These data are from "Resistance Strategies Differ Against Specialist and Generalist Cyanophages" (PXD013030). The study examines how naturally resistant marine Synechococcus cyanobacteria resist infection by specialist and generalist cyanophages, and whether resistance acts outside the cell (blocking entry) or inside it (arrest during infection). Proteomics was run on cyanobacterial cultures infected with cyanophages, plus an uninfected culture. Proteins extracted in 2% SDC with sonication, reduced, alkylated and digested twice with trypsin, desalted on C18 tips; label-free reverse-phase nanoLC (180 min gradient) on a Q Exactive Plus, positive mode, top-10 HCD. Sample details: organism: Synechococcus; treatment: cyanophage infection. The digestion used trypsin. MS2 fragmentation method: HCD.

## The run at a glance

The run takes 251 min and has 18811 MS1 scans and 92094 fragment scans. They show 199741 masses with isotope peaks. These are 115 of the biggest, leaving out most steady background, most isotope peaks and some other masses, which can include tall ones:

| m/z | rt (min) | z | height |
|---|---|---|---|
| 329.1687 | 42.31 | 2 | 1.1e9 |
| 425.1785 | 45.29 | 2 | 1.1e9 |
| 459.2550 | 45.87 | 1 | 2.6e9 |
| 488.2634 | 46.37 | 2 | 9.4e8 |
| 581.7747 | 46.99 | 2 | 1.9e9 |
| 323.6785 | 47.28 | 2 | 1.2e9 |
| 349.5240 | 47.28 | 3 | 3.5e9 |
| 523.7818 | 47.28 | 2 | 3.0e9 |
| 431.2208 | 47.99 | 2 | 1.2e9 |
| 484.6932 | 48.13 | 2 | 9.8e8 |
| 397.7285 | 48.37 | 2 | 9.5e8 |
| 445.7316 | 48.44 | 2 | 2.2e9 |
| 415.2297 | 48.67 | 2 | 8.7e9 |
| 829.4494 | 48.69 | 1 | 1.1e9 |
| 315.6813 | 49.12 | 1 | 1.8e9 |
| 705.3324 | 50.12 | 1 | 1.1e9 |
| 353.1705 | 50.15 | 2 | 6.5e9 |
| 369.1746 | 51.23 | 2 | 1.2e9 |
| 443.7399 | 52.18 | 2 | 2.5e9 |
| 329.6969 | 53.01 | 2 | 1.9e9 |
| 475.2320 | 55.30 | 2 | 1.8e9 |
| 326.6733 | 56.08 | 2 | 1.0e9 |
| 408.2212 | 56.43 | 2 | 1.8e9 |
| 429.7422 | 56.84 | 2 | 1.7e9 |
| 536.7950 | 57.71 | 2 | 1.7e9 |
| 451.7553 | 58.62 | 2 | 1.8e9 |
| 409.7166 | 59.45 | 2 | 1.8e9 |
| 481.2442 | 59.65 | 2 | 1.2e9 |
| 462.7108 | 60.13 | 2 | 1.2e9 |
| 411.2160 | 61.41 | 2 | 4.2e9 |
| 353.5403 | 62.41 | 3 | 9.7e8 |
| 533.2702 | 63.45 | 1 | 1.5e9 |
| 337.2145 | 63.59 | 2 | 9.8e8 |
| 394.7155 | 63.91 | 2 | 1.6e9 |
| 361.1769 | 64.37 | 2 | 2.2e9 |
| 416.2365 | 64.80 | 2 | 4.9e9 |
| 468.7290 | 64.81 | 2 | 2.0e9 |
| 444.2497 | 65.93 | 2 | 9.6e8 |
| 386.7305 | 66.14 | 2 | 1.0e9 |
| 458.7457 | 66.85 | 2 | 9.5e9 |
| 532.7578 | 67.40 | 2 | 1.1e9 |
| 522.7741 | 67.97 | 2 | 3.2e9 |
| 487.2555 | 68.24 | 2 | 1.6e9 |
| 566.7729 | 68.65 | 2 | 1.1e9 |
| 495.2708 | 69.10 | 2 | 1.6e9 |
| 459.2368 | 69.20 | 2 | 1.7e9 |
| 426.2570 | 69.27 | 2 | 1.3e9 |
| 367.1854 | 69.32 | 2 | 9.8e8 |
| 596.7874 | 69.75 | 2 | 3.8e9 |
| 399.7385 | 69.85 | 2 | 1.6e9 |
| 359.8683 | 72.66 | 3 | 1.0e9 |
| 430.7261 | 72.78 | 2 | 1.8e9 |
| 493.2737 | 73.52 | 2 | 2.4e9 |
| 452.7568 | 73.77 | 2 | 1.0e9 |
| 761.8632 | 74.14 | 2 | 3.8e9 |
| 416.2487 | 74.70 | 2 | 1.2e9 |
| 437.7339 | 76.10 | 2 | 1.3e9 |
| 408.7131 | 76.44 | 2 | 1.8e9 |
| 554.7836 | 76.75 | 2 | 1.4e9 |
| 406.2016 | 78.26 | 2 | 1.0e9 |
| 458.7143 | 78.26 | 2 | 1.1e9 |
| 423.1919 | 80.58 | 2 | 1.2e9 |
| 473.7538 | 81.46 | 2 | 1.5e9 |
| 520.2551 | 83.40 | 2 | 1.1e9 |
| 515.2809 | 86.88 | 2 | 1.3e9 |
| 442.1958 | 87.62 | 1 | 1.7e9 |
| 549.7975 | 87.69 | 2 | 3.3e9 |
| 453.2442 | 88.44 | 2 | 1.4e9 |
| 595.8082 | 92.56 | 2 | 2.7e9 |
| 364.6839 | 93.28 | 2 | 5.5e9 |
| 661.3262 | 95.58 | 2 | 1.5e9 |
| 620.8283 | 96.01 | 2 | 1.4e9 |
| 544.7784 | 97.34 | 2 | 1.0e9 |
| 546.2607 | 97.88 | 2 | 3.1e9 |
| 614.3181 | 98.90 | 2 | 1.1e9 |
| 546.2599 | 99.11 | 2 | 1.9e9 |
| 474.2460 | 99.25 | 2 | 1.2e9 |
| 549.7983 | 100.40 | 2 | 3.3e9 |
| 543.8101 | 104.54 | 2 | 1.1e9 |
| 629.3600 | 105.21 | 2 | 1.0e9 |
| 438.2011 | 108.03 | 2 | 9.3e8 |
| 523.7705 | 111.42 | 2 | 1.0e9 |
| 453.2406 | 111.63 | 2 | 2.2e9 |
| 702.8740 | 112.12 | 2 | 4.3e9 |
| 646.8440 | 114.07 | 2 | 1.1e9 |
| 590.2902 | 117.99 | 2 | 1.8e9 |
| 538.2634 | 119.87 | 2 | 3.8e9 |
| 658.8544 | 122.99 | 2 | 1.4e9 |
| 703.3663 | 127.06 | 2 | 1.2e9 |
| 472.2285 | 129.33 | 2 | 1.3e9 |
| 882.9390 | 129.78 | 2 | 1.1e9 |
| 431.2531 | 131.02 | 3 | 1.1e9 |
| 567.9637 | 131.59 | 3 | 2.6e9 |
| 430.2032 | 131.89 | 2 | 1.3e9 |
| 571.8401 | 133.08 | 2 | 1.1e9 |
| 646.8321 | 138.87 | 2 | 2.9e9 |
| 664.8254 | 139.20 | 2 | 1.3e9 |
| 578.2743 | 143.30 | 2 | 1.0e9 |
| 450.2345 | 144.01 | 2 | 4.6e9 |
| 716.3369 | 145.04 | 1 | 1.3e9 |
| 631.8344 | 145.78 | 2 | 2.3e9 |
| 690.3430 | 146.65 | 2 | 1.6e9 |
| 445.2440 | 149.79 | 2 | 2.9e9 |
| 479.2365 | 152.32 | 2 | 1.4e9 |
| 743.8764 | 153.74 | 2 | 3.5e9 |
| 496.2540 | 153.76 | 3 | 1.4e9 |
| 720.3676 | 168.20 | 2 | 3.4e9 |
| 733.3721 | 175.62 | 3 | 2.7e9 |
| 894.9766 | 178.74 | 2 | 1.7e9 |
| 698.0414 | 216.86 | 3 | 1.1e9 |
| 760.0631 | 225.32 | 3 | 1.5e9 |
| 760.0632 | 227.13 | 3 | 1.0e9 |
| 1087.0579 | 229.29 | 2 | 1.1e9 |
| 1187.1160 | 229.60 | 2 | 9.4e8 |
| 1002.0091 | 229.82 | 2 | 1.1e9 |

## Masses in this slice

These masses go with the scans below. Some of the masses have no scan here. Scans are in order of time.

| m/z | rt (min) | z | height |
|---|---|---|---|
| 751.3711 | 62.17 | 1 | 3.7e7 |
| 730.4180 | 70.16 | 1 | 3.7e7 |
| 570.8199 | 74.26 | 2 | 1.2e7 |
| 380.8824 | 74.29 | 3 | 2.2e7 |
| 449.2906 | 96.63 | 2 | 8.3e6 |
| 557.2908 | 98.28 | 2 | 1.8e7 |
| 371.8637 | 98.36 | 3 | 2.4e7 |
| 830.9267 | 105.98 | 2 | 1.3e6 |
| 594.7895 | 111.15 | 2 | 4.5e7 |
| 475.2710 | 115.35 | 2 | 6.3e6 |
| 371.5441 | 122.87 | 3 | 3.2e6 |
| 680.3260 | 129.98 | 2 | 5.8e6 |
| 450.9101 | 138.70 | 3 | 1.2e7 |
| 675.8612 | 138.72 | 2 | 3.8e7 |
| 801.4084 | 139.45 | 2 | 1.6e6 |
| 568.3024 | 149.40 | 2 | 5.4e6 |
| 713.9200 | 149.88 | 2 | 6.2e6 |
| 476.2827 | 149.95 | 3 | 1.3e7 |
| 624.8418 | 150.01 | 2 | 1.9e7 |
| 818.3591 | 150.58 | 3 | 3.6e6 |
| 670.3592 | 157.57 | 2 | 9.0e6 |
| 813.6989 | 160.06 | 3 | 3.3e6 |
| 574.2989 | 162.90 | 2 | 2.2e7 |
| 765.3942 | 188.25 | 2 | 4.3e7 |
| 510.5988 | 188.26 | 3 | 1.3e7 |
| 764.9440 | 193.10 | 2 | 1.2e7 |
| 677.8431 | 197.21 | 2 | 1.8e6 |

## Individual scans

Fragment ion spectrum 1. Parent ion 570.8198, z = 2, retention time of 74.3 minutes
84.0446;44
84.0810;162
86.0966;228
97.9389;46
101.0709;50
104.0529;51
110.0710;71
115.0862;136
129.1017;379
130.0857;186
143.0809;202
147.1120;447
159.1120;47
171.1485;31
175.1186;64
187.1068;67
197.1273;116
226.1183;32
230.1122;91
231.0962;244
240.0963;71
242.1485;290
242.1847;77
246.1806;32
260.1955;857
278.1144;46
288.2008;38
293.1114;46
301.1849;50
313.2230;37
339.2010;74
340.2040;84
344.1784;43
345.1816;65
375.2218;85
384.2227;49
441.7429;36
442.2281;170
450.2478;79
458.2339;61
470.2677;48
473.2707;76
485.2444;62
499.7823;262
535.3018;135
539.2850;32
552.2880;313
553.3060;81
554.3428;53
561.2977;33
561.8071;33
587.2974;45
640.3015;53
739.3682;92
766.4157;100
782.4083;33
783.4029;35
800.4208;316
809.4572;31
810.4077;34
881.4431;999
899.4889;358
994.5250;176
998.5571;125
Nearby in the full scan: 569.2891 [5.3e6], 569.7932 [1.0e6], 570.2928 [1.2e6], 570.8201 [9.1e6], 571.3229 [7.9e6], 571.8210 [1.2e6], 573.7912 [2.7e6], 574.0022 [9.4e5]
Match: AAVVGRPDDLK
Reliability: high
Next best: none close
Labelled peaks: b9+ = 881.4431; y2+ = 260.1955; y1+ = 147.1120; y1-H2O+ = 129.1017; y8+ = 899.4889; y7+ = 800.4208; b3+ = 242.1485; y9++ = 499.7823; immonium L/I = 86.0966; b2+ = 143.0809; y1-NH3+ = 130.0857; b10+ = 994.5250; immonium K-NH3 = 84.0810; a2+ = 115.0862; y10++ = 535.3018; y9+ = 998.5571; b8+ = 766.4157; y3+ = 375.2218; y8++ = 450.2478; y2-H2O+ = 242.1847; b6+ = 554.3428; y5+ = 587.2974; y7-H2O+ = 782.4083

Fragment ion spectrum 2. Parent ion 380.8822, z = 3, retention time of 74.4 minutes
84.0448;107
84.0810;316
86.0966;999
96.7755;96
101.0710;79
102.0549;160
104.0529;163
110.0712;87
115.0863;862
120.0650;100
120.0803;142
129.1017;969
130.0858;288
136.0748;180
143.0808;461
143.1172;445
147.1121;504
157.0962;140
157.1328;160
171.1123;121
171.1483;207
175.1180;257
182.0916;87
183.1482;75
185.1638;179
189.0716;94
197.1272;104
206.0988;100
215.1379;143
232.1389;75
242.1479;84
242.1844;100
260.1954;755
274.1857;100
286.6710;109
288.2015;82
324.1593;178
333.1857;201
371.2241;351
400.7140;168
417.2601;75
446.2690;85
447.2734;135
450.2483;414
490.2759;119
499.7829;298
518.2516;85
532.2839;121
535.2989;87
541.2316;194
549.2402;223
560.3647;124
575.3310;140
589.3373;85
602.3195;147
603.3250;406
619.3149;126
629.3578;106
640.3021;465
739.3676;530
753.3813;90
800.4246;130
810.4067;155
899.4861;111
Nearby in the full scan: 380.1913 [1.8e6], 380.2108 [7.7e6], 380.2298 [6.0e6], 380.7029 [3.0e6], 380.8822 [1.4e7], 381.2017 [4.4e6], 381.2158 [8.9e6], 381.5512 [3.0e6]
The same neutral mass as scan 1, in a different charge state and at about the same time. The peaks in common include that scan's b3+, y1+, y2+, y7+, y8+, y8++, y9++ and y10++.
Match: AAVVGRPDDLK
Reliability: high
Next best: none close
Labelled peaks: immonium L/I = 86.0966; y1-H2O+ = 129.1017; a2+ = 115.0863; y2+ = 260.1954; y1+ = 147.1121; b2+ = 143.0808; y8++ = 450.2483; immonium K-NH3 = 84.0810; y9++ = 499.7829; y1-NH3+ = 130.0858; y7++ = 400.7140; y7+ = 800.4246; y8+ = 899.4861; y2-H2O+ = 242.1844; y10++ = 535.2989; b3+ = 242.1479

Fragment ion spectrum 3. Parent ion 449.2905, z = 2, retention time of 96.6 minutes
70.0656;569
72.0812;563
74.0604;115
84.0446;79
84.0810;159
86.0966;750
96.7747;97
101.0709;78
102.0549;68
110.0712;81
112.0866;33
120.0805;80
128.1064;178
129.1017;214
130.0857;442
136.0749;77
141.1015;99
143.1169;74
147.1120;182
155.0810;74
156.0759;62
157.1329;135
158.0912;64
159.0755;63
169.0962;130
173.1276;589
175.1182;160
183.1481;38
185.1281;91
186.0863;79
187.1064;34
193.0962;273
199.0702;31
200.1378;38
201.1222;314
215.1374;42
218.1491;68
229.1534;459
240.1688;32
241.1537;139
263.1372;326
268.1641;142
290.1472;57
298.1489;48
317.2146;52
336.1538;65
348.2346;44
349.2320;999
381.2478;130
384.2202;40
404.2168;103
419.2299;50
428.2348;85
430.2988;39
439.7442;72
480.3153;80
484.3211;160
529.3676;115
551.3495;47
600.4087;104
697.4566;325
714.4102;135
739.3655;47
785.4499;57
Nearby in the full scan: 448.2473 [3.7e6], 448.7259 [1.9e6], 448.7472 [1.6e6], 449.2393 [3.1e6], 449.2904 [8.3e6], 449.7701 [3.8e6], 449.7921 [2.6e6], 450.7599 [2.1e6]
Match: VTPAVIVAK
Reliability: high
Next best: none close
Labelled peaks: y7++ = 349.2320; immonium L/I = 86.0966; a2+ = 173.1276; immonium P = 70.0656; immonium V = 72.0812; y1-NH3+ = 130.0857; y7+ = 697.4566; b2+ = 201.1222; y1-H2O+ = 129.1017; y1+ = 147.1120; immonium K-NH3 = 84.0810; internal PAV = 268.1641; internal PA = 169.0962; internal PAVI = 381.2478; y5+ = 529.3676; immonium T = 74.0604; y6+ = 600.4087; internal PA-CO = 141.1015; internal PAVIV = 480.3153; y2+ = 218.1491; y3+ = 317.2146; internal PAVIVA = 551.3495; y4+ = 430.2988; y2-H2O+ = 200.1378

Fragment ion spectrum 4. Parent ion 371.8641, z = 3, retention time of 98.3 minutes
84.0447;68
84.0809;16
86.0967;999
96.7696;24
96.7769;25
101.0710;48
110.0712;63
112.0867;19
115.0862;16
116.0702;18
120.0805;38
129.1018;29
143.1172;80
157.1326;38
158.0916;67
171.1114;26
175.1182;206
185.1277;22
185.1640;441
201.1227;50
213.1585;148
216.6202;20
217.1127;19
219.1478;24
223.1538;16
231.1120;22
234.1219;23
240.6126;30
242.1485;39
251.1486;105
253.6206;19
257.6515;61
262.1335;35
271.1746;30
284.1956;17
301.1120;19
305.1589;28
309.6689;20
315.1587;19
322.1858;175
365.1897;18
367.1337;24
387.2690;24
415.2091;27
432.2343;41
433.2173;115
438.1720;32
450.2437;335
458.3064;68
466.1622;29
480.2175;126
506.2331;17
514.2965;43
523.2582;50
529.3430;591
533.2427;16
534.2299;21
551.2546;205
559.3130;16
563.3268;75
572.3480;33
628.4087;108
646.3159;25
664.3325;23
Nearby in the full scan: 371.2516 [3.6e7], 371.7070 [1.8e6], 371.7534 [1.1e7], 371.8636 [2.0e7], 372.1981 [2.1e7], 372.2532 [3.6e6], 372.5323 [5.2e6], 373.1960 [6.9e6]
Match: LHNDALQFR
Reliability: high
Next best: none close
Labelled peaks: immonium L/I = 86.0967; y3+ = 450.2437; y1+ = 175.1182; b5+ = 551.2546; y2+ = 322.1858; b4+ = 480.2175; y3-NH3+ = 433.2173; b2+ = 251.1486; y4+ = 563.3268; immonium Q-NH3 = 84.0447; y1-NH3+ = 158.0916; immonium H = 110.0712; a5+ = 523.2582; immonium Q = 101.0710; y3-H2O+ = 432.2343; internal LQ = 242.1485; internal AL-CO = 157.1326; immonium F = 120.0805; internal HNDA = 438.1720; b4++ = 240.6126; y2-NH3+ = 305.1589; internal HND = 367.1337; b6+ = 664.3325; internal AL = 185.1277; b5-NH3+ = 534.2299; immonium R-NH3 = 112.0867; internal NDA = 301.1120; y3-NH3++ = 217.1127; b3+ = 365.1897; b5-H2O+ = 533.2427; a2+ = 223.1538

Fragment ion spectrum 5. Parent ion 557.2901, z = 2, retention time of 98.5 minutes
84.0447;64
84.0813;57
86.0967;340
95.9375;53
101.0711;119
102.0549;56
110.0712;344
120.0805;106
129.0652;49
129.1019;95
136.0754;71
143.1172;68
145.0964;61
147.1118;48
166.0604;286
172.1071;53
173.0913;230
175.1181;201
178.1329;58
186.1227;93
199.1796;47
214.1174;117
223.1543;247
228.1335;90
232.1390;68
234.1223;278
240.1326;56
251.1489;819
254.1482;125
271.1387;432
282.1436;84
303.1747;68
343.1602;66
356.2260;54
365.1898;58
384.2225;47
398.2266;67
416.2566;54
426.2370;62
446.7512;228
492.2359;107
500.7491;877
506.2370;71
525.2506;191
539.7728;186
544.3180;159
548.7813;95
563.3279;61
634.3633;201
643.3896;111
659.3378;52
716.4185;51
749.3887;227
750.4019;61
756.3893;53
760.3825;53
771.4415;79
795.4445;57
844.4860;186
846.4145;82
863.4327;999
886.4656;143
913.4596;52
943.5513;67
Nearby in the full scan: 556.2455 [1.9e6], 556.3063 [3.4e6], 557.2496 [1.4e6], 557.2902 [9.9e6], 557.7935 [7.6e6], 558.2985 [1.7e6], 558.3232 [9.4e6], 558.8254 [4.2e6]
The same neutral mass as scan 4, at another charge and at about the same time. The peaks in common include that scan's b2+, b3+, y1+ and y4+.
Match: LHNDALQFR
Reliability: high
Next best: none close
Labelled peaks: y7+ = 863.4327; y8++ = 500.7491; b2+ = 251.1489; immonium H = 110.0712; immonium L/I = 86.0967; a2+ = 223.1543; y6+ = 749.3887; y5+ = 634.3633; y1+ = 175.1181; immonium Q = 101.0711; y8-NH3++ = 492.2359; immonium F = 120.0805; p-NH3++ = 548.7813; immonium Q-NH3 = 84.0447; y4+ = 563.3279; b3+ = 365.1898

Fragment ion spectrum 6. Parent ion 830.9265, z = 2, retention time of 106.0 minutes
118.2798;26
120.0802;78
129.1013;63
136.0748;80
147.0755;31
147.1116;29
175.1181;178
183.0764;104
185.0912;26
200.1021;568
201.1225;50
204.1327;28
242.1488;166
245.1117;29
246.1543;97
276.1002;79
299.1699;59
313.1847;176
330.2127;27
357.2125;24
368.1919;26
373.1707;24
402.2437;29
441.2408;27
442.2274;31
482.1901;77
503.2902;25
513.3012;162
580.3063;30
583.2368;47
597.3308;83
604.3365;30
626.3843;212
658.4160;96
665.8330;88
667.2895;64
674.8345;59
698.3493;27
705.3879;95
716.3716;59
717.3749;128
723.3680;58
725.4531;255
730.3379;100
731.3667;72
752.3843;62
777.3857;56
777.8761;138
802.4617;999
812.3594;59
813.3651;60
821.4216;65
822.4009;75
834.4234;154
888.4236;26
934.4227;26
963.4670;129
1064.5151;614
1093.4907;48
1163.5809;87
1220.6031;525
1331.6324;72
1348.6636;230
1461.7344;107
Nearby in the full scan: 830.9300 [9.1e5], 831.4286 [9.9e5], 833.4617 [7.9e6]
Match: AQIQGVTEETTTGVAR
Reliability: high
Next best: none close
Labelled peaks: y10+ = 1064.5151; b2+ = 200.1021; y12+ = 1220.6031; y13+ = 1348.6636; y1+ = 175.1181; b3+ = 313.1847; internal QI = 242.1488; y8+ = 834.4234; y9+ = 963.4670; y14+ = 1461.7344; b2-NH3+ = 183.0764; y2+ = 246.1543; y7+ = 705.3879; y13-H2O++ = 665.8330; y11+ = 1163.5809; b6+ = 597.3308; y13-NH3+ = 1331.6324; internal IQG = 299.1699; y13++ = 674.8345; internal VT = 201.1225; b6-NH3+ = 580.3063; y6+ = 604.3365; y4+ = 402.2437; b4+ = 441.2408; y5+ = 503.2902

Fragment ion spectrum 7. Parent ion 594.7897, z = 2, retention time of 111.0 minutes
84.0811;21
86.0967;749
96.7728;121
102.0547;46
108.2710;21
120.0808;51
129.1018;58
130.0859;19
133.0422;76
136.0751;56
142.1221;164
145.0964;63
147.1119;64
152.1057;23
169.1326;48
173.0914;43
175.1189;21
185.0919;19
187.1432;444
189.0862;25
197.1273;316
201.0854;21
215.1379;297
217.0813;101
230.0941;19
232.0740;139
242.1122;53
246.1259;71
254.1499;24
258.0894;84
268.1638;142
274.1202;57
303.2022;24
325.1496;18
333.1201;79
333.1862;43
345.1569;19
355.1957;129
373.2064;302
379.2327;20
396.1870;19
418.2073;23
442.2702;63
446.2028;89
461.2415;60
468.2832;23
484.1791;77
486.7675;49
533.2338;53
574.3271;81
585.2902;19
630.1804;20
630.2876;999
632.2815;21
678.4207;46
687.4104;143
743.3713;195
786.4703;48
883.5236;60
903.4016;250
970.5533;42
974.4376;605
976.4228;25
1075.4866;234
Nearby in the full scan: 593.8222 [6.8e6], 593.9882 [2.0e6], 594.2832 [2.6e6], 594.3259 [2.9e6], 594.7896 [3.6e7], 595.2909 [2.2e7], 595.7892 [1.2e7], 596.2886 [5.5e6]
Match: not identified

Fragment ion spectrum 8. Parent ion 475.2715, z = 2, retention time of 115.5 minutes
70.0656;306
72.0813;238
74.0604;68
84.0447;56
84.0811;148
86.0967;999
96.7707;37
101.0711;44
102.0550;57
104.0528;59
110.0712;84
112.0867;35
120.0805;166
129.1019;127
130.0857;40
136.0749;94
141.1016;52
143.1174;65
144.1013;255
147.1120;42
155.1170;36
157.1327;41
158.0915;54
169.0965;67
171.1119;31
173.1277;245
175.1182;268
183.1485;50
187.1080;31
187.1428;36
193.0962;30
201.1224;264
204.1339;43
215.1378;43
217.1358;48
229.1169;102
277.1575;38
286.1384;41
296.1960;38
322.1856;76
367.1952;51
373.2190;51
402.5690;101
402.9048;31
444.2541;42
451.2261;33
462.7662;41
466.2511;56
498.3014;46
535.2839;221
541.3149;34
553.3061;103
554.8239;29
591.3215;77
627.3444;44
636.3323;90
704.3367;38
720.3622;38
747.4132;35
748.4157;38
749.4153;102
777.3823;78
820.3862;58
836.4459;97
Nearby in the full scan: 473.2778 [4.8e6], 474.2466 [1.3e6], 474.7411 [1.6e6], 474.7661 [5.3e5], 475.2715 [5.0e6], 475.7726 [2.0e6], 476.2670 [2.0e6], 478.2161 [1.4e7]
Match: LSLTPAYGK
Reliability: high
Next best: none close
Labelled peaks: immonium L/I = 86.0967; immonium P = 70.0656; b2+ = 201.1224; a2+ = 173.1277; y5+ = 535.2839; immonium K-NH3 = 84.0811; y1-H2O+ = 129.1019; y7+ = 749.4153; y8+ = 836.4459; immonium Y = 136.0749; y6+ = 636.3323; immonium T = 74.0604; internal PA = 169.0965; internal PA-CO = 141.1016; y3+ = 367.1952; y2+ = 204.1339; internal LT = 215.1378; y1+ = 147.1120; y1-NH3+ = 130.0857; b3-H2O+ = 296.1960; internal LT-CO = 187.1428; y2-NH3+ = 187.1080

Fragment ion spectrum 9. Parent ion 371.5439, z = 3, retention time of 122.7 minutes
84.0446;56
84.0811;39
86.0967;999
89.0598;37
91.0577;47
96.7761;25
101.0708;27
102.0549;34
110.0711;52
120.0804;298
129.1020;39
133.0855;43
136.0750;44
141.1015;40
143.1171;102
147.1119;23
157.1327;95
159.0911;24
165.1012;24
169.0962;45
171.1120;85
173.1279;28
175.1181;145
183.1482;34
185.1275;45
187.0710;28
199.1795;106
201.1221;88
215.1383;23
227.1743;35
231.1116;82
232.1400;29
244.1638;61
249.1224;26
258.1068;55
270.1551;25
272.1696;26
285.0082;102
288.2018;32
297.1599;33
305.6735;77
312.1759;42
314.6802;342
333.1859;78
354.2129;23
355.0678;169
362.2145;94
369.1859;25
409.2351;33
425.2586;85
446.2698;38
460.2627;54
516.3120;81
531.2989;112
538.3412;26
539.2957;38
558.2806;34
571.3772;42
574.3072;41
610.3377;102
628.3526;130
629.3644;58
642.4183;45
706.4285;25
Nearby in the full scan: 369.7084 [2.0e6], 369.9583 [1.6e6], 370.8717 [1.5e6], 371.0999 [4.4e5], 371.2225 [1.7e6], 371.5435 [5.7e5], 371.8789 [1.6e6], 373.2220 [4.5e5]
Match: EFIIANHIR
Reliability: high
Next best: none close
Labelled peaks: immonium L/I = 86.0967; immonium F = 120.0804; y1+ = 175.1181; internal II-CO = 199.1795; y5+ = 610.3377; internal IA-CO = 157.1327; y6++ = 362.2145; y3+ = 425.2586; y5++ = 305.6735; immonium E-H2O = 84.0446; immonium H = 110.0711; internal IA = 185.1275; y4+ = 539.2957; internal II = 227.1743; a1+ = 102.0549; y5-NH3++ = 297.1599; y2+ = 288.2018; a2+ = 249.1224; y4++ = 270.1551

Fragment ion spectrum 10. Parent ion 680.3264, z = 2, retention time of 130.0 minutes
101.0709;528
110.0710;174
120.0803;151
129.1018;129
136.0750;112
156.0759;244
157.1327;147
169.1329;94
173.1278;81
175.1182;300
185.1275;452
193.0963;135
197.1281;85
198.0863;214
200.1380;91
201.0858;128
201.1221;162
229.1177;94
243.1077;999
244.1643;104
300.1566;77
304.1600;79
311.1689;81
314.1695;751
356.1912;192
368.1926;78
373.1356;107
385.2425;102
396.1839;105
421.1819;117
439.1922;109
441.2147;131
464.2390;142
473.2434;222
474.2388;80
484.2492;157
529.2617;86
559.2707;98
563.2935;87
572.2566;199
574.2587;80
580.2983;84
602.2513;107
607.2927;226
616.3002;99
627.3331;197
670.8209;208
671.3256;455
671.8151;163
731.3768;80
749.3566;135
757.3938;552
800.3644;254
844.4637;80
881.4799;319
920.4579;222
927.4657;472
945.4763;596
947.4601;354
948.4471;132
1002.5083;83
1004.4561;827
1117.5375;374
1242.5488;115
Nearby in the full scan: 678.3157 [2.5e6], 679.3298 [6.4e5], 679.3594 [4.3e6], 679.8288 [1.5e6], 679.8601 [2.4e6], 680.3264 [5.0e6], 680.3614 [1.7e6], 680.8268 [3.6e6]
Match: [Carbamidomethyl]-ANIGFEVMHER
Reliability: medium
Next best: none close
Labelled peaks: b2+ = 243.1077; y8+ = 1004.4561; a1+ = 101.0709; y5+ = 671.3256; y9+ = 1117.5375; y1+ = 175.1182; y6+ = 800.3644; y10-H2O++ = 607.2927; y4+ = 572.2566; b3+ = 356.1912; immonium H = 110.0710; p-NH3++ = 671.8151; immonium F = 120.0803; y3+ = 441.2147; b4-NH3+ = 396.1839; y10++ = 616.3002; y9++ = 559.2707; y2+ = 304.1600

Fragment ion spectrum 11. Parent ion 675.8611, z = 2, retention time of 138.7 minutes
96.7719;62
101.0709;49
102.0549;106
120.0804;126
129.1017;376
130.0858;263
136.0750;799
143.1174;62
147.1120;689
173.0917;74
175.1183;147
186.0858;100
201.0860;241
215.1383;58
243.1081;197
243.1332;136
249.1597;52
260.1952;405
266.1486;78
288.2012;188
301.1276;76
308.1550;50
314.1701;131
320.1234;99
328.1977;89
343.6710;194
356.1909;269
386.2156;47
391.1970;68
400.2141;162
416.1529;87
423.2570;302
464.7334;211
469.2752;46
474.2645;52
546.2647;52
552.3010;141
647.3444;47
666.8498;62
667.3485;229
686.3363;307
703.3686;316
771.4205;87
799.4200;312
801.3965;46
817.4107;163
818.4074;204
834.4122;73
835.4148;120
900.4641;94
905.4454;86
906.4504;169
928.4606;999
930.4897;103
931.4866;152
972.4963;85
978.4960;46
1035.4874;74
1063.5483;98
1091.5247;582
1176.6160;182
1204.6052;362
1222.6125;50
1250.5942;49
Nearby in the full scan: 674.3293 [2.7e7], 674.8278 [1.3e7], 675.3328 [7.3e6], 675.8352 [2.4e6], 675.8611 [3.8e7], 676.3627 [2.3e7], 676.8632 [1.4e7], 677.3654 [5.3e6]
Match: RAC[Carbamidomethyl]LNAIEYLK
Reliability: high
Next best: none close
Labelled peaks: b8+ = 928.4606; immonium Y = 136.0750; y1+ = 147.1120; b9+ = 1091.5247; y2+ = 260.1952; y1-H2O+ = 129.1017; b10+ = 1204.6052; b7+ = 799.4200; b6+ = 686.3363; y3+ = 423.2570; y1-NH3+ = 130.0858; p-NH3++ = 667.3485; b8++ = 464.7334; b6++ = 343.6710; a10+ = 1176.6160; b7++ = 400.2141; y4+ = 552.3010; internal IE = 243.1332; internal AIE = 314.1701; immonium E = 102.0549; internal NA = 186.0858; a8+ = 900.4641; a7+ = 771.4205; p-H2O++ = 666.8498; internal IE-CO = 215.1383; b9++ = 546.2647; b5++ = 308.1550

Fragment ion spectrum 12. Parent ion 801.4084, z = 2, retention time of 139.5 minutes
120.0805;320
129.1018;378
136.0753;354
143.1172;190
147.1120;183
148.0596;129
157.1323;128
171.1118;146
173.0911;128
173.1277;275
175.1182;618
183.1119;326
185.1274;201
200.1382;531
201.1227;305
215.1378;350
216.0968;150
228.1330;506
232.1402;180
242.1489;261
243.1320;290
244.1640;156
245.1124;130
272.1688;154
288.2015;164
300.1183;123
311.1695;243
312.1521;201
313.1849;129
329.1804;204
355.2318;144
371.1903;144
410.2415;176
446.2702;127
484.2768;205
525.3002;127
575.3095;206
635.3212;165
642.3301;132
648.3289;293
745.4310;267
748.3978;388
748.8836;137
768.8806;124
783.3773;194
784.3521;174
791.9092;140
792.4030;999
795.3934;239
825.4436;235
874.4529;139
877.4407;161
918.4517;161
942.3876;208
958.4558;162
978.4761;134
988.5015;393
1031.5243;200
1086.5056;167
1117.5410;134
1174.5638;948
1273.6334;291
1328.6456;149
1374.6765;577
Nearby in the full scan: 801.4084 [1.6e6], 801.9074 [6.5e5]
Match: QVTVGENEGIESALR
Reliability: high
Next best: none close
Labelled peaks: p-H2O++ = 792.4030; y11+ = 1174.5638; y1+ = 175.1182; y13+ = 1374.6765; a2+ = 200.1382; b2+ = 228.1330; y9+ = 988.5015; internal IE-CO = 215.1378; internal VT-H2O = 183.1119; internal VT = 201.1227; y12+ = 1273.6334; internal IE = 243.1320; internal VT-CO = 173.1277; b3-H2O+ = 311.1695; y5+ = 575.3095; b3+ = 329.1804; internal AL = 185.1274; b3-NH3+ = 312.1521; internal GI-CO = 143.1172; b4-H2O+ = 410.2415; y2+ = 288.2015; internal GI = 171.1118; y8+ = 874.4529; y10+ = 1117.5410; internal AL-CO = 157.1323; y4+ = 446.2702

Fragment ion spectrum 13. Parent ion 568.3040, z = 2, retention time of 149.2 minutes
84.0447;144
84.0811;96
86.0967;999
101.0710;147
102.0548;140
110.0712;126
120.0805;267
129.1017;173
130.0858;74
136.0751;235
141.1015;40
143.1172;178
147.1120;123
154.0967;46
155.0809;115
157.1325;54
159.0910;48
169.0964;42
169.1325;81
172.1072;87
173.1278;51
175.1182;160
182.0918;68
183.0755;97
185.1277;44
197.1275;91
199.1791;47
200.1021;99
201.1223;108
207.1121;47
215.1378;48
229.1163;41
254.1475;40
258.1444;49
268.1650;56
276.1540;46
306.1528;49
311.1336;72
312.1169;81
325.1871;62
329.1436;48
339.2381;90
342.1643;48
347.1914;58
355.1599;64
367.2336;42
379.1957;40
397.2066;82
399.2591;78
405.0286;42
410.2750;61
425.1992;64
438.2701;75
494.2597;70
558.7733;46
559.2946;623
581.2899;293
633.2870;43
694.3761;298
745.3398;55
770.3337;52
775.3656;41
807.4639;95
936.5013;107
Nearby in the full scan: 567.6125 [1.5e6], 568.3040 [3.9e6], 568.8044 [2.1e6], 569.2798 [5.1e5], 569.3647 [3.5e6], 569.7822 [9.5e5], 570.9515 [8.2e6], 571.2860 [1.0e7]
Match: unknown

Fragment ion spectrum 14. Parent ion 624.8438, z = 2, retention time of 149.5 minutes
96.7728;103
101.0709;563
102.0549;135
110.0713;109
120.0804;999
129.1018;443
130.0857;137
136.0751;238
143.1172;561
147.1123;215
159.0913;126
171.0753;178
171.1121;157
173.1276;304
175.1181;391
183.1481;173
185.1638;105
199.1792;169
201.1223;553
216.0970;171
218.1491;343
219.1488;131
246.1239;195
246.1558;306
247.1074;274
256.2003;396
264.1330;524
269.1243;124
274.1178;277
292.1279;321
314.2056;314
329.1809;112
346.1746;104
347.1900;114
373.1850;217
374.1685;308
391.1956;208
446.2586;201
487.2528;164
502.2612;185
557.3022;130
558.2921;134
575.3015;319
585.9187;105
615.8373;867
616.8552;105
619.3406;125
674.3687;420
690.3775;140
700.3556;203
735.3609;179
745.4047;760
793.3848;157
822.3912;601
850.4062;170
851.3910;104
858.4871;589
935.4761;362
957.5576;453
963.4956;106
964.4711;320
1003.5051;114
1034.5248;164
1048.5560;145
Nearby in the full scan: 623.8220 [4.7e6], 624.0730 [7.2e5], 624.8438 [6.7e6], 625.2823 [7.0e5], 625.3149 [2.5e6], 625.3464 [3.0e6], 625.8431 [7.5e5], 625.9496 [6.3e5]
Match: QYVLAIDVEAK
Reliability: high
Next best: none close
Labelled peaks: p-H2O++ = 615.8373; y7+ = 745.4047; y8+ = 858.4871; a1+ = 101.0709; y2-NH3+ = 201.1223; a2+ = 264.1330; y9+ = 957.5576; y1-H2O+ = 129.1018; y6+ = 674.3687; y2+ = 218.1491; b2+ = 292.1279; b3-NH3+ = 374.1685; b2-H2O+ = 274.1178; immonium Y = 136.0751; b3-H2O+ = 373.1850; y1+ = 147.1123; b3+ = 391.1956; y4+ = 446.2586; b4-NH3+ = 487.2528; y1-NH3+ = 130.0857; immonium E = 102.0549; b5-NH3+ = 558.2921; b5-H2O+ = 557.3022; y3+ = 347.1900; y3-H2O+ = 329.1809

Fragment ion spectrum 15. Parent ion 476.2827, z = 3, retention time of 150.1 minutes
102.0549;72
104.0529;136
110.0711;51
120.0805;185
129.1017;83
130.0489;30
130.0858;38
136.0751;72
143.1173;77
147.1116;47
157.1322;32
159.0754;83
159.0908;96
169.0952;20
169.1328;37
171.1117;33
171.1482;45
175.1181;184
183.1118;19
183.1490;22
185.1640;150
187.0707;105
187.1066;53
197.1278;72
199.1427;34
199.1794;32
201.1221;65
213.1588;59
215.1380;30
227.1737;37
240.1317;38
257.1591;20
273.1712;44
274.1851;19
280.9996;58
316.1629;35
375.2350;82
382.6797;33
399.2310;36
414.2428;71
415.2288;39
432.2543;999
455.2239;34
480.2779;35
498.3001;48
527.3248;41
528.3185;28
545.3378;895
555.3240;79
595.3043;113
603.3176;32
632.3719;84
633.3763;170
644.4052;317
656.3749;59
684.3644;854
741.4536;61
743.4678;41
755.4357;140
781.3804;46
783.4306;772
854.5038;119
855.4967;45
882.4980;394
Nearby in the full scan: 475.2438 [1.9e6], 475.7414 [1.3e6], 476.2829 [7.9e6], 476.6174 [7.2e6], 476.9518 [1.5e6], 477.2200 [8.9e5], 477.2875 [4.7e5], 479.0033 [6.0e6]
Match: RLEVGEVVLGTVR
Reliability: high
Next best: none close
Labelled peaks: y4+ = 432.2543; y5+ = 545.3378; b6+ = 684.3644; b7+ = 783.4306; b8+ = 882.4980; y6+ = 644.4052; y1+ = 175.1181; internal VL-CO = 185.1640; a7+ = 755.4357; y8-H2O+ = 854.5038; internal GE = 187.0707; internal GT = 159.0754; y3+ = 375.2350; b5+ = 555.3240; internal LG-CO = 143.1173; immonium E = 102.0549; y4-H2O+ = 414.2428; internal TV = 201.1221; internal VL = 213.1588; b4+ = 498.3001; internal VV-CO = 171.1482; y8-NH3+ = 855.4967; y5++ = 273.1712; y7+ = 743.4678; y5-H2O+ = 527.3248; y4-NH3+ = 415.2288; b3+ = 399.2310; internal VV = 199.1427; internal LG = 171.1117; y2-NH3+ = 257.1591; internal TV-H2O = 183.1118; y2+ = 274.1851

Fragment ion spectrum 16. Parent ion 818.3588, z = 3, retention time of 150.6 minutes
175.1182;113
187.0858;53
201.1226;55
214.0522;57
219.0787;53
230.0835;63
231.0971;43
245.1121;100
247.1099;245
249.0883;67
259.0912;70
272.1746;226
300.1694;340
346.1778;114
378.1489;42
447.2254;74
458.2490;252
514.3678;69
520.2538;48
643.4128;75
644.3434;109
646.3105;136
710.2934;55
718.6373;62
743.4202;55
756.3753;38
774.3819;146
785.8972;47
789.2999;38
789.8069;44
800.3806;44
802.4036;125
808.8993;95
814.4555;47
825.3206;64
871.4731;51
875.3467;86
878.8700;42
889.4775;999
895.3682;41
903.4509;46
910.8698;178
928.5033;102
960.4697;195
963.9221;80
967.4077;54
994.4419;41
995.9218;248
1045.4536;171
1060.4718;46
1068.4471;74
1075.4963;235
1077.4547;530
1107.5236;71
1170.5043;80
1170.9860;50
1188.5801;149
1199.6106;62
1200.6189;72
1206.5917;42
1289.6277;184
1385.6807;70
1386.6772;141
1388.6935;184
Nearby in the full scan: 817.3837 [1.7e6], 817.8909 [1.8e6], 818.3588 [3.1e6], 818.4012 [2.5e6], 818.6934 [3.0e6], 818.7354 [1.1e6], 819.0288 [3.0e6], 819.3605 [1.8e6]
Match: IWYGIATAHDFESHDGM[Oxidation]TEEK
Reliability: fairly high
Next best: none close
Labelled peaks: y19++ = 1077.4547; b2+ = 300.1694; y18++ = 995.9218; a2+ = 272.1746; y16++ = 910.8698; y19-CH4SO++ = 1045.4536; y4-NH3++ = 245.1121; y15++ = 875.3467; y18-CH4SO++ = 963.9221; y20++ = 1170.5043; y19-H2O++ = 1068.4471; y7+ = 825.3206; y19+++ = 718.6373; y6+ = 710.2934; y17++ = 967.4077; b4+ = 520.2538; y13++ isotope = 789.8069; y16-CH4SO++ = 878.8700; y13++ = 789.2999

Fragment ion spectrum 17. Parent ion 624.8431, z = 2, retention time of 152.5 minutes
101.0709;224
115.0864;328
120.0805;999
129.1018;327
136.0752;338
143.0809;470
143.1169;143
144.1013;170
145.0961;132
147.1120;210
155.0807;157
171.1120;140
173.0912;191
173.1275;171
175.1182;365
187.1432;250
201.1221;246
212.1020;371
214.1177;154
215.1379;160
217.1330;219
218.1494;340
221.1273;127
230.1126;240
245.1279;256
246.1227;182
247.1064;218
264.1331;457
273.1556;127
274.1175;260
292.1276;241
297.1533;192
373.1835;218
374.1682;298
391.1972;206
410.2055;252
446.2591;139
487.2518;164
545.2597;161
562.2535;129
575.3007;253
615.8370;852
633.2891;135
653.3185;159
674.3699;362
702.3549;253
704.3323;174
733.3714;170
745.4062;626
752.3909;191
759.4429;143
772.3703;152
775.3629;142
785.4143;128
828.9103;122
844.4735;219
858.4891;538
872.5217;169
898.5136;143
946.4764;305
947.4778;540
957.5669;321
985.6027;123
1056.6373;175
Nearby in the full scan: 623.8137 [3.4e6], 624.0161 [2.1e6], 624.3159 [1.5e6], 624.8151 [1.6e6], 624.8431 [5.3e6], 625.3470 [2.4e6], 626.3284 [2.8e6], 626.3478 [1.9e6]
The same precursor as scan 14, but 3 min later. Shared peaks include that scan's b3+, y1+, y2+, y4+, y6+, y7+, y8+ and y9+.
Match: QYVLAIDVEAK
Reliability: high
Next best: none close
Labelled peaks: p-H2O++ = 615.8370; y7+ = 745.4062; y8+ = 858.4891; a2+ = 264.1331; y6+ = 674.3699; y2+ = 218.1494; immonium Y = 136.0752; y1-H2O+ = 129.1018; y9+ = 957.5669; b3-NH3+ = 374.1682; b2-H2O+ = 274.1175; y2-NH3+ = 201.1221; b2+ = 292.1276; a1+ = 101.0709; b3-H2O+ = 373.1835; y1+ = 147.1120; b3+ = 391.1972; b4-NH3+ = 487.2518; y4+ = 446.2591; b7-H2O+ = 785.4143

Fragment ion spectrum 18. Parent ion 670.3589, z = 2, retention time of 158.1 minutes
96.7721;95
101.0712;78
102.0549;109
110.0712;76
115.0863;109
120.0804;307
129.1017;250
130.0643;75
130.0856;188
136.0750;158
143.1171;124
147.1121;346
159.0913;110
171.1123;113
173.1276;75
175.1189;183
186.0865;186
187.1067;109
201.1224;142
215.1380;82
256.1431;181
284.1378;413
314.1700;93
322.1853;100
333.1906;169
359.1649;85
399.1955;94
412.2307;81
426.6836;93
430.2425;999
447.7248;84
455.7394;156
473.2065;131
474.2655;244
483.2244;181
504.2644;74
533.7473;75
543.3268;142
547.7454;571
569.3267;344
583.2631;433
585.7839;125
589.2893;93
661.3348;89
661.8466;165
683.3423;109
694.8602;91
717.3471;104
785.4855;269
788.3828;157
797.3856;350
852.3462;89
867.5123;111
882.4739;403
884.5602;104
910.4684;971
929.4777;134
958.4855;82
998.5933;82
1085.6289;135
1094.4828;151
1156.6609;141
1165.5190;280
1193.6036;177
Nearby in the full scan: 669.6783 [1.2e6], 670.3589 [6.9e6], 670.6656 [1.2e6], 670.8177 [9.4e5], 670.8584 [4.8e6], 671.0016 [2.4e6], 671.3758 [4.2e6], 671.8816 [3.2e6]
Match: SDRNPLNLPWK
Reliability: high
Next best: none close
Labelled peaks: y3+ = 430.2425; b8+ = 910.4684; a8+ = 882.4739; b7+ = 797.3856; y1+ = 147.1121; y9++ = 569.3267; y1-H2O+ = 129.1017; y1-NH3+ = 130.0856; internal DRNP = 483.2244; b10+ = 1193.6036; y2+ = 333.1906; p-NH3++ = 661.8466; b8++ = 455.7394; y4+ = 543.3268; b4+ = 473.2065; immonium W = 159.0913; b6+ = 683.3423; b7++ = 399.1955; b3+ = 359.1649; y3-H2O+ = 412.2307; b9++ = 504.2644

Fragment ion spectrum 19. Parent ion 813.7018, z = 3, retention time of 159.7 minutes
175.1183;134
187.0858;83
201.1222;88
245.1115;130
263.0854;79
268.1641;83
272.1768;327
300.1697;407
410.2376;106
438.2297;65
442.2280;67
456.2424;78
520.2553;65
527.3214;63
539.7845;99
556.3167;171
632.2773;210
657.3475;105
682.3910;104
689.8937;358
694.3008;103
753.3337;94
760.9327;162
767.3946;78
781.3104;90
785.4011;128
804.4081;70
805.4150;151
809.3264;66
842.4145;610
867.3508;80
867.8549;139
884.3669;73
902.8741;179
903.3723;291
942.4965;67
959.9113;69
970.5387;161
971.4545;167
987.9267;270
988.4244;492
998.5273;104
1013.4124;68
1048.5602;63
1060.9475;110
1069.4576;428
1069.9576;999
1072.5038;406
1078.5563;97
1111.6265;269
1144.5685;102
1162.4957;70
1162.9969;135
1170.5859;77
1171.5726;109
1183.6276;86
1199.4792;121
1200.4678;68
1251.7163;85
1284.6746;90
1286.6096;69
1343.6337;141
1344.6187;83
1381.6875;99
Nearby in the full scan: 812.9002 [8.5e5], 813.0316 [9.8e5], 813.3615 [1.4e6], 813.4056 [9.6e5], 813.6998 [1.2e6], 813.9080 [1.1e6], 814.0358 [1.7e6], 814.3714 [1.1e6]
Match: IWYGIATAHDFESHDGMTEEK selected as M+2
Reliability: high
Next best: none close
Labelled peaks: y19++ isotope = 1069.9576; y18++ isotope = 988.4244; y19++ = 1069.4576; b2+ = 300.1697; a2+ = 272.1768; y16++ isotope = 903.3723; y18++ = 987.9267; y16++ = 902.8741; b7+ = 805.4150; y15++ isotope = 867.8549; y20++ isotope = 1162.9969; y4-NH3++ = 245.1115; y19-NH3++ = 1060.9475; y6+ = 694.3008; y13++ = 781.3104; y15++ = 867.3508; y20++ = 1162.4957; y7+ = 809.3264; b4+ = 520.2553

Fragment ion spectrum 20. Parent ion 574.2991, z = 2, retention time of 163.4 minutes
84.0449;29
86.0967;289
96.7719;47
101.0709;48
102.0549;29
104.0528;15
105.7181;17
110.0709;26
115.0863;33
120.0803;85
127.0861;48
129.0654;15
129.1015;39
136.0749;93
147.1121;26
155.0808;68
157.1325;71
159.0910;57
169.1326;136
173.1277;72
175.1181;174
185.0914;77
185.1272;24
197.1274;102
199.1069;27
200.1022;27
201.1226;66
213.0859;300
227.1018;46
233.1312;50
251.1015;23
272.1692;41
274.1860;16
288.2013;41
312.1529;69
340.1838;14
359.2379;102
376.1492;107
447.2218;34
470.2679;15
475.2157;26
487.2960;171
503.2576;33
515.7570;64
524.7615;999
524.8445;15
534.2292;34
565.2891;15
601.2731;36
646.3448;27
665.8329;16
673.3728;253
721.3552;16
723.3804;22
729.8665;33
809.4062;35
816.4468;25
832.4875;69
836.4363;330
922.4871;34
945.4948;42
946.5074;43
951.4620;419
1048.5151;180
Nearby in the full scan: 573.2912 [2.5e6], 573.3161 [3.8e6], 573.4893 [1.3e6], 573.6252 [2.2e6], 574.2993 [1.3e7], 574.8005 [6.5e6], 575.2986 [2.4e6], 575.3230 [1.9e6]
Match: VPDYWQAIR
Reliability: high
Next best: none close
Labelled peaks: y8++ = 524.7615; y7+ = 951.4620; y6+ = 836.4363; internal PD = 213.0859; immonium L/I = 86.0967; y5+ = 673.3728; y8+ = 1048.5151; y1+ = 175.1181; y4+ = 487.2960; a2+ = 169.1326; internal PDY = 376.1492; b2+ = 197.1274; y3+ = 359.2379; immonium Y = 136.0749; internal PD-CO = 185.0914; internal AI-CO = 157.1325; b3+ = 312.1529; y8-H2O++ = 515.7570; immonium W = 159.0910; immonium Q = 101.0709; y2+ = 288.2013; a4+ = 447.2218; immonium Q-NH3 = 84.0449; internal QA = 200.1022; b4+ = 475.2157; internal AI = 185.1272; p-H2O++ = 565.2891; y4-NH3+ = 470.2679

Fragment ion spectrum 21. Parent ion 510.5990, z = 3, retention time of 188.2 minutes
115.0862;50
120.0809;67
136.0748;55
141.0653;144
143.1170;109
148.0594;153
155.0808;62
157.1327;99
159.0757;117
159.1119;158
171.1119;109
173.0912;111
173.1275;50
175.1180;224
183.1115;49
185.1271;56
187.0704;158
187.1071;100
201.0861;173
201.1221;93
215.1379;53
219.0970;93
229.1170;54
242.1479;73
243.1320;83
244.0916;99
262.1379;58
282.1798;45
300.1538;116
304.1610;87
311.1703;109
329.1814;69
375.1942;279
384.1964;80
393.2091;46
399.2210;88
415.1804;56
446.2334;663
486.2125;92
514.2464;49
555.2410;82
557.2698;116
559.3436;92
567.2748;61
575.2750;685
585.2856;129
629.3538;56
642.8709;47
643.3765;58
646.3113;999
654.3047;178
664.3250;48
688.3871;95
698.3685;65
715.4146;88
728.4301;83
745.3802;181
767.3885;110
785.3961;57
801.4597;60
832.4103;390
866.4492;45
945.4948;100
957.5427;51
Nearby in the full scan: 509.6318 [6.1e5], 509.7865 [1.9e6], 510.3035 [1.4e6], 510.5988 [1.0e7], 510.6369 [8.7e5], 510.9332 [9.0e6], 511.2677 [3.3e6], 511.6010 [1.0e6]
Match: ADGLEVLSVAEAAER
Reliability: high
Next best: none close
Labelled peaks: y6+ = 646.3113; y5+ = 575.2750; y4+ = 446.2334; y8+ = 832.4103; y3+ = 375.1942; y1+ = 175.1180; y7+ = 745.3802; internal AE = 201.0861; internal SV-CO = 159.1119; b2+ = 187.0704; b6+ = 585.2856; a2+ = 159.0757; internal GLE = 300.1538; y5-H2O+ = 557.2698; internal AE-CO = 173.0912; b8-H2O+ = 767.3885; internal GL-CO = 143.1170; internal GL = 171.1119; internal SV = 187.1071; y9+ = 945.4948; b3+ = 244.0916; internal LS = 201.1221; b5+ = 486.2125; internal GLEV = 399.2210; y2+ = 304.1610; internal LE = 243.1320; b7+ = 698.3685; b6-H2O+ = 567.2748; b8+ = 785.3961; internal DGLE = 415.1804; internal EV = 229.1170; internal LE-CO = 215.1379; internal LS-CO = 173.1275; internal LS-H2O = 183.1115; b9-H2O+ = 866.4492

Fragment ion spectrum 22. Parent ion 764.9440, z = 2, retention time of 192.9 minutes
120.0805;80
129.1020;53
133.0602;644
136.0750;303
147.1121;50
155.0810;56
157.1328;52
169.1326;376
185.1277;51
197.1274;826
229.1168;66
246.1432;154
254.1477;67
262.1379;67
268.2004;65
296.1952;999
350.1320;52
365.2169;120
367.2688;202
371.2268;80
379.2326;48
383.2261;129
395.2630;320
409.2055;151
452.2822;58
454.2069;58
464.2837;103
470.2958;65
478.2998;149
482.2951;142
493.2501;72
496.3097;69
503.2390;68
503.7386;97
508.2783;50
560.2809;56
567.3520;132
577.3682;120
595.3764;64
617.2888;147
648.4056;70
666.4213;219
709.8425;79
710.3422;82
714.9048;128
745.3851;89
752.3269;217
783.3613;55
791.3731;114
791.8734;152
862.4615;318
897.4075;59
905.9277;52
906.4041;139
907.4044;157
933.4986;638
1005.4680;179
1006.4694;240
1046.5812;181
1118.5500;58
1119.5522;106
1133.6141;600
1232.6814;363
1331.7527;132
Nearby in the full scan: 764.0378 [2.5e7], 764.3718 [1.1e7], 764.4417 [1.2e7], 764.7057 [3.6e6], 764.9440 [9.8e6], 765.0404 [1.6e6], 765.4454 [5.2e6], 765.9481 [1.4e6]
Match: VPVVSIAVPGSVFEK selected as M+1
Reliability: high
Next best: none close
Labelled peaks: b3+ = 296.1952; b2+ = 197.1274; y9+ = 933.4986; y11+ = 1133.6141; a2+ = 169.1326; y12+ = 1232.6814; b4+ = 395.2630; y8+ = 862.4615; b7+ = 666.4213; a4+ = 367.2688; y10+ = 1046.5812; internal PGSVFE = 617.2888; b5+ = 482.2951; y13+ = 1331.7527; internal PVVS = 383.2261; y14++ = 714.9048; b6-H2O+ = 577.3682; b5-H2O+ = 464.2837; y7-H2O+ = 745.3851; internal VSIA = 371.2268; immonium F = 120.0805; b7-H2O+ = 648.4056; internal PVVSI = 496.3097; internal VPG = 254.1477; a3+ = 268.2004; b6+ = 595.3764; internal PG = 155.0810; y1-H2O+ = 129.1020; internal IA-CO = 157.1328; internal IA = 185.1277; y1+ = 147.1121

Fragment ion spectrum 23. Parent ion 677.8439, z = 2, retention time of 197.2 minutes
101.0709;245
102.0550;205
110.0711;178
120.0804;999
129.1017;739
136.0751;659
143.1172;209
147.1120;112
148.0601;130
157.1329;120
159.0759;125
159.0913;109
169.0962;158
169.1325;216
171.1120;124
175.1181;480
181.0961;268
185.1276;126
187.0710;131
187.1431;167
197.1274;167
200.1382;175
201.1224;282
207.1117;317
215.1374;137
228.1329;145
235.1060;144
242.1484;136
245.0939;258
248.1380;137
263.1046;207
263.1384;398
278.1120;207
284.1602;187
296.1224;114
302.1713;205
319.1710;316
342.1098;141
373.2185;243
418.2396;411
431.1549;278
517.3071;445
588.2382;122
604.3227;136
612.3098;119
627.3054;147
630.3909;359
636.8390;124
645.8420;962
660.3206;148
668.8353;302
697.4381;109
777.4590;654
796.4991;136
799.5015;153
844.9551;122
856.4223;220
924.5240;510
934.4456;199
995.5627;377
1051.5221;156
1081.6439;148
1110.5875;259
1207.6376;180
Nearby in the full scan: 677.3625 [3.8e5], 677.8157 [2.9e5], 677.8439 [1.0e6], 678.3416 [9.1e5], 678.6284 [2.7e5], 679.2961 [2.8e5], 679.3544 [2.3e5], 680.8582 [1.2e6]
Match: M[Oxidation]PDAFFLVVGSR
Reliability: high
Next best: none close
Labelled peaks: immonium F = 120.0804; p-CH4SO++ = 645.8420; y7+ = 777.4590; y8+ = 924.5240; y1+ = 175.1181; y5+ = 517.3071; y4+ = 418.2396; y9+ = 995.5627; y6+ = 630.3909; y3+ = 319.1710; p-H2O++ = 668.8353; b4+ = 431.1549; b2-CH4SO+ = 181.0961; y10+ = 1110.5875; b2+ = 245.0939; y11+ = 1207.6376; b3-H2O+ = 342.1098; y11++ = 604.3227; b3-CH4SO+ = 296.1224

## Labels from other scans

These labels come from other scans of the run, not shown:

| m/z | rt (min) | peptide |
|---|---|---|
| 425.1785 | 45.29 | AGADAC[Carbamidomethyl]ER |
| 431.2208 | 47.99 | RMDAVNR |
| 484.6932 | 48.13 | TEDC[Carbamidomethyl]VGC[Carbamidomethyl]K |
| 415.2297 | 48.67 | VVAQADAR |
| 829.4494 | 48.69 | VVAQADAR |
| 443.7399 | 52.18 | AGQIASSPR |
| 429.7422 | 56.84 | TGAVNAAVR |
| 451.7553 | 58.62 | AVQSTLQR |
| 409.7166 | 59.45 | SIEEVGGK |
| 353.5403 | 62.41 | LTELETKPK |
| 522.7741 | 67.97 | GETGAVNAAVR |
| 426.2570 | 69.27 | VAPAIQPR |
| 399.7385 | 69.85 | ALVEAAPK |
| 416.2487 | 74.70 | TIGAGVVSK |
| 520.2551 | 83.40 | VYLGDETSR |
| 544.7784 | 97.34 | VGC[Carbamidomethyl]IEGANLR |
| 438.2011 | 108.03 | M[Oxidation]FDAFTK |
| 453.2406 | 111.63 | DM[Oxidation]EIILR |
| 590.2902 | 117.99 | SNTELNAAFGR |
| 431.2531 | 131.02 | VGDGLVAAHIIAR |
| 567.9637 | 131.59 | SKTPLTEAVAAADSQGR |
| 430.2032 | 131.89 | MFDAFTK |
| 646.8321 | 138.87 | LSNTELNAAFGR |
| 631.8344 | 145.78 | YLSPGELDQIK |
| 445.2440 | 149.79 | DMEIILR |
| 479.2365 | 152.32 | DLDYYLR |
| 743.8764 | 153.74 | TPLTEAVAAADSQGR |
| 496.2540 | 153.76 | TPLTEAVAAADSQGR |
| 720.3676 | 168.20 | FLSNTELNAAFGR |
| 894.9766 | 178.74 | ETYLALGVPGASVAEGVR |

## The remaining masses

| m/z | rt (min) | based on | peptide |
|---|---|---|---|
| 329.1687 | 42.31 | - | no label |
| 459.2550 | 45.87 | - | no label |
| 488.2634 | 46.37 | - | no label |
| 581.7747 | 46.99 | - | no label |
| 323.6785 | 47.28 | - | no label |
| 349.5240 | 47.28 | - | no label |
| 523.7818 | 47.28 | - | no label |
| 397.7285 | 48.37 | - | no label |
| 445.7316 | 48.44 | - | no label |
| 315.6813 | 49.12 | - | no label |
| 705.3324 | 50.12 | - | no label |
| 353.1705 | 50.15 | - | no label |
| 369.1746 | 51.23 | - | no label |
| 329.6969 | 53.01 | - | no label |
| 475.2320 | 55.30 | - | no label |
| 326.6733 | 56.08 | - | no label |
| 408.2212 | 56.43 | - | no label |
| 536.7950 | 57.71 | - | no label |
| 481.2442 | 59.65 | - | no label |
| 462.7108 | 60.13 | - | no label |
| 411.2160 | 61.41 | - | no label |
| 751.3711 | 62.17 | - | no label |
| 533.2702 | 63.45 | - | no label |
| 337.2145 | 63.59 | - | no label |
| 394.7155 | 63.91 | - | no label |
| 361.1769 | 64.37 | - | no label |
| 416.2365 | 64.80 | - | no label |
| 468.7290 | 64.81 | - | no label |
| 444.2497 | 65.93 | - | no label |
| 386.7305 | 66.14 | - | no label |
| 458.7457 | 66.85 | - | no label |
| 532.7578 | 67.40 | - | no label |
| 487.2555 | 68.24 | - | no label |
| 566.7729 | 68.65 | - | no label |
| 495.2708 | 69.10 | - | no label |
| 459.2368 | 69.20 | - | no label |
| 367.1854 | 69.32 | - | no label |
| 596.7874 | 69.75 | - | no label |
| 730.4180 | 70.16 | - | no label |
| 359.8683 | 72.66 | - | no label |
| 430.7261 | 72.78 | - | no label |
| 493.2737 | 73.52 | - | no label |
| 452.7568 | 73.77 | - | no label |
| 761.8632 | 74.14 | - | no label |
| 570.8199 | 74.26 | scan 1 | AAVVGRPDDLK |
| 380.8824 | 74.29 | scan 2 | AAVVGRPDDLK |
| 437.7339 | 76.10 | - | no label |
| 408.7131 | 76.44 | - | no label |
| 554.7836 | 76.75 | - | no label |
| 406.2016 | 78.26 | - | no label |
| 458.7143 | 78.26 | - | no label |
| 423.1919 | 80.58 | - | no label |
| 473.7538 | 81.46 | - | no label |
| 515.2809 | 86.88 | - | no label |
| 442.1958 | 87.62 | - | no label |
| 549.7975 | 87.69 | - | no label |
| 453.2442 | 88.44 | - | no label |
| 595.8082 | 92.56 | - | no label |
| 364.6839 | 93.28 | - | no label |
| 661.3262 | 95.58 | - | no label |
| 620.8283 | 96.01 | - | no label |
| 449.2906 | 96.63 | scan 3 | VTPAVIVAK |
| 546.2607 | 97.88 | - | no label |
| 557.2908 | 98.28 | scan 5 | LHNDALQFR |
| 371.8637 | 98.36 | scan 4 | LHNDALQFR |
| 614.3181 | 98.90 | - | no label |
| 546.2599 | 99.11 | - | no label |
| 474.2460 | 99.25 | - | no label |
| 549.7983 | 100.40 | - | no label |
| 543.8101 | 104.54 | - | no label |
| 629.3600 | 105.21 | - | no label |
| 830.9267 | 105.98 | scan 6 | AQIQGVTEETTTGVAR |
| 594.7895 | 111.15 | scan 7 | no label |
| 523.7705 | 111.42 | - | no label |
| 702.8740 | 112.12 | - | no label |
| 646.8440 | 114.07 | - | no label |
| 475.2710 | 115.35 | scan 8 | LSLTPAYGK |
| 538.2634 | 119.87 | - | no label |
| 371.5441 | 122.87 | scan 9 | EFIIANHIR |
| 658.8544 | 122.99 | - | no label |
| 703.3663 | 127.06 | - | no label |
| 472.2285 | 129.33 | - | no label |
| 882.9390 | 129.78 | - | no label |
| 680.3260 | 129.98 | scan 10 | [Carbamidomethyl]-ANIGFEVMHER (uncertain) |
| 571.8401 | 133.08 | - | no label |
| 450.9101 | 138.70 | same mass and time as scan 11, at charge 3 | RAC[Carbamidomethyl]LNAIEYLK |
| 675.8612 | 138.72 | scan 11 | RAC[Carbamidomethyl]LNAIEYLK |
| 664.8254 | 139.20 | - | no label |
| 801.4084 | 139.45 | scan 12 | QVTVGENEGIESALR |
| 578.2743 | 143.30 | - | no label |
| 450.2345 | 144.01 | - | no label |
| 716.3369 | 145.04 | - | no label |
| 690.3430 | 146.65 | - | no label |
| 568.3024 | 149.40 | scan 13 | no label |
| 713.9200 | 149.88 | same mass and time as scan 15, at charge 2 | RLEVGEVVLGTVR |
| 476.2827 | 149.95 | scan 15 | RLEVGEVVLGTVR |
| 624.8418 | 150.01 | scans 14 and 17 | QYVLAIDVEAK |
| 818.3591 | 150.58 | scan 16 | IWYGIATAHDFESHDGM[Oxidation]TEEK |
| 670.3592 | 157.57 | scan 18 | SDRNPLNLPWK |
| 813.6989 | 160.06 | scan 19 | IWYGIATAHDFESHDGMTEEK selected as M+2 |
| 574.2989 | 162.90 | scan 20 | VPDYWQAIR |
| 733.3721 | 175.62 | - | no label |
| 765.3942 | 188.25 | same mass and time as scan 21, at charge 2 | ADGLEVLSVAEAAER |
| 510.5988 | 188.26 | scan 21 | ADGLEVLSVAEAAER |
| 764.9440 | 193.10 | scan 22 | VPVVSIAVPGSVFEK selected as M+1 |
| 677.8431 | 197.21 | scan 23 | M[Oxidation]PDAFFLVVGSR |
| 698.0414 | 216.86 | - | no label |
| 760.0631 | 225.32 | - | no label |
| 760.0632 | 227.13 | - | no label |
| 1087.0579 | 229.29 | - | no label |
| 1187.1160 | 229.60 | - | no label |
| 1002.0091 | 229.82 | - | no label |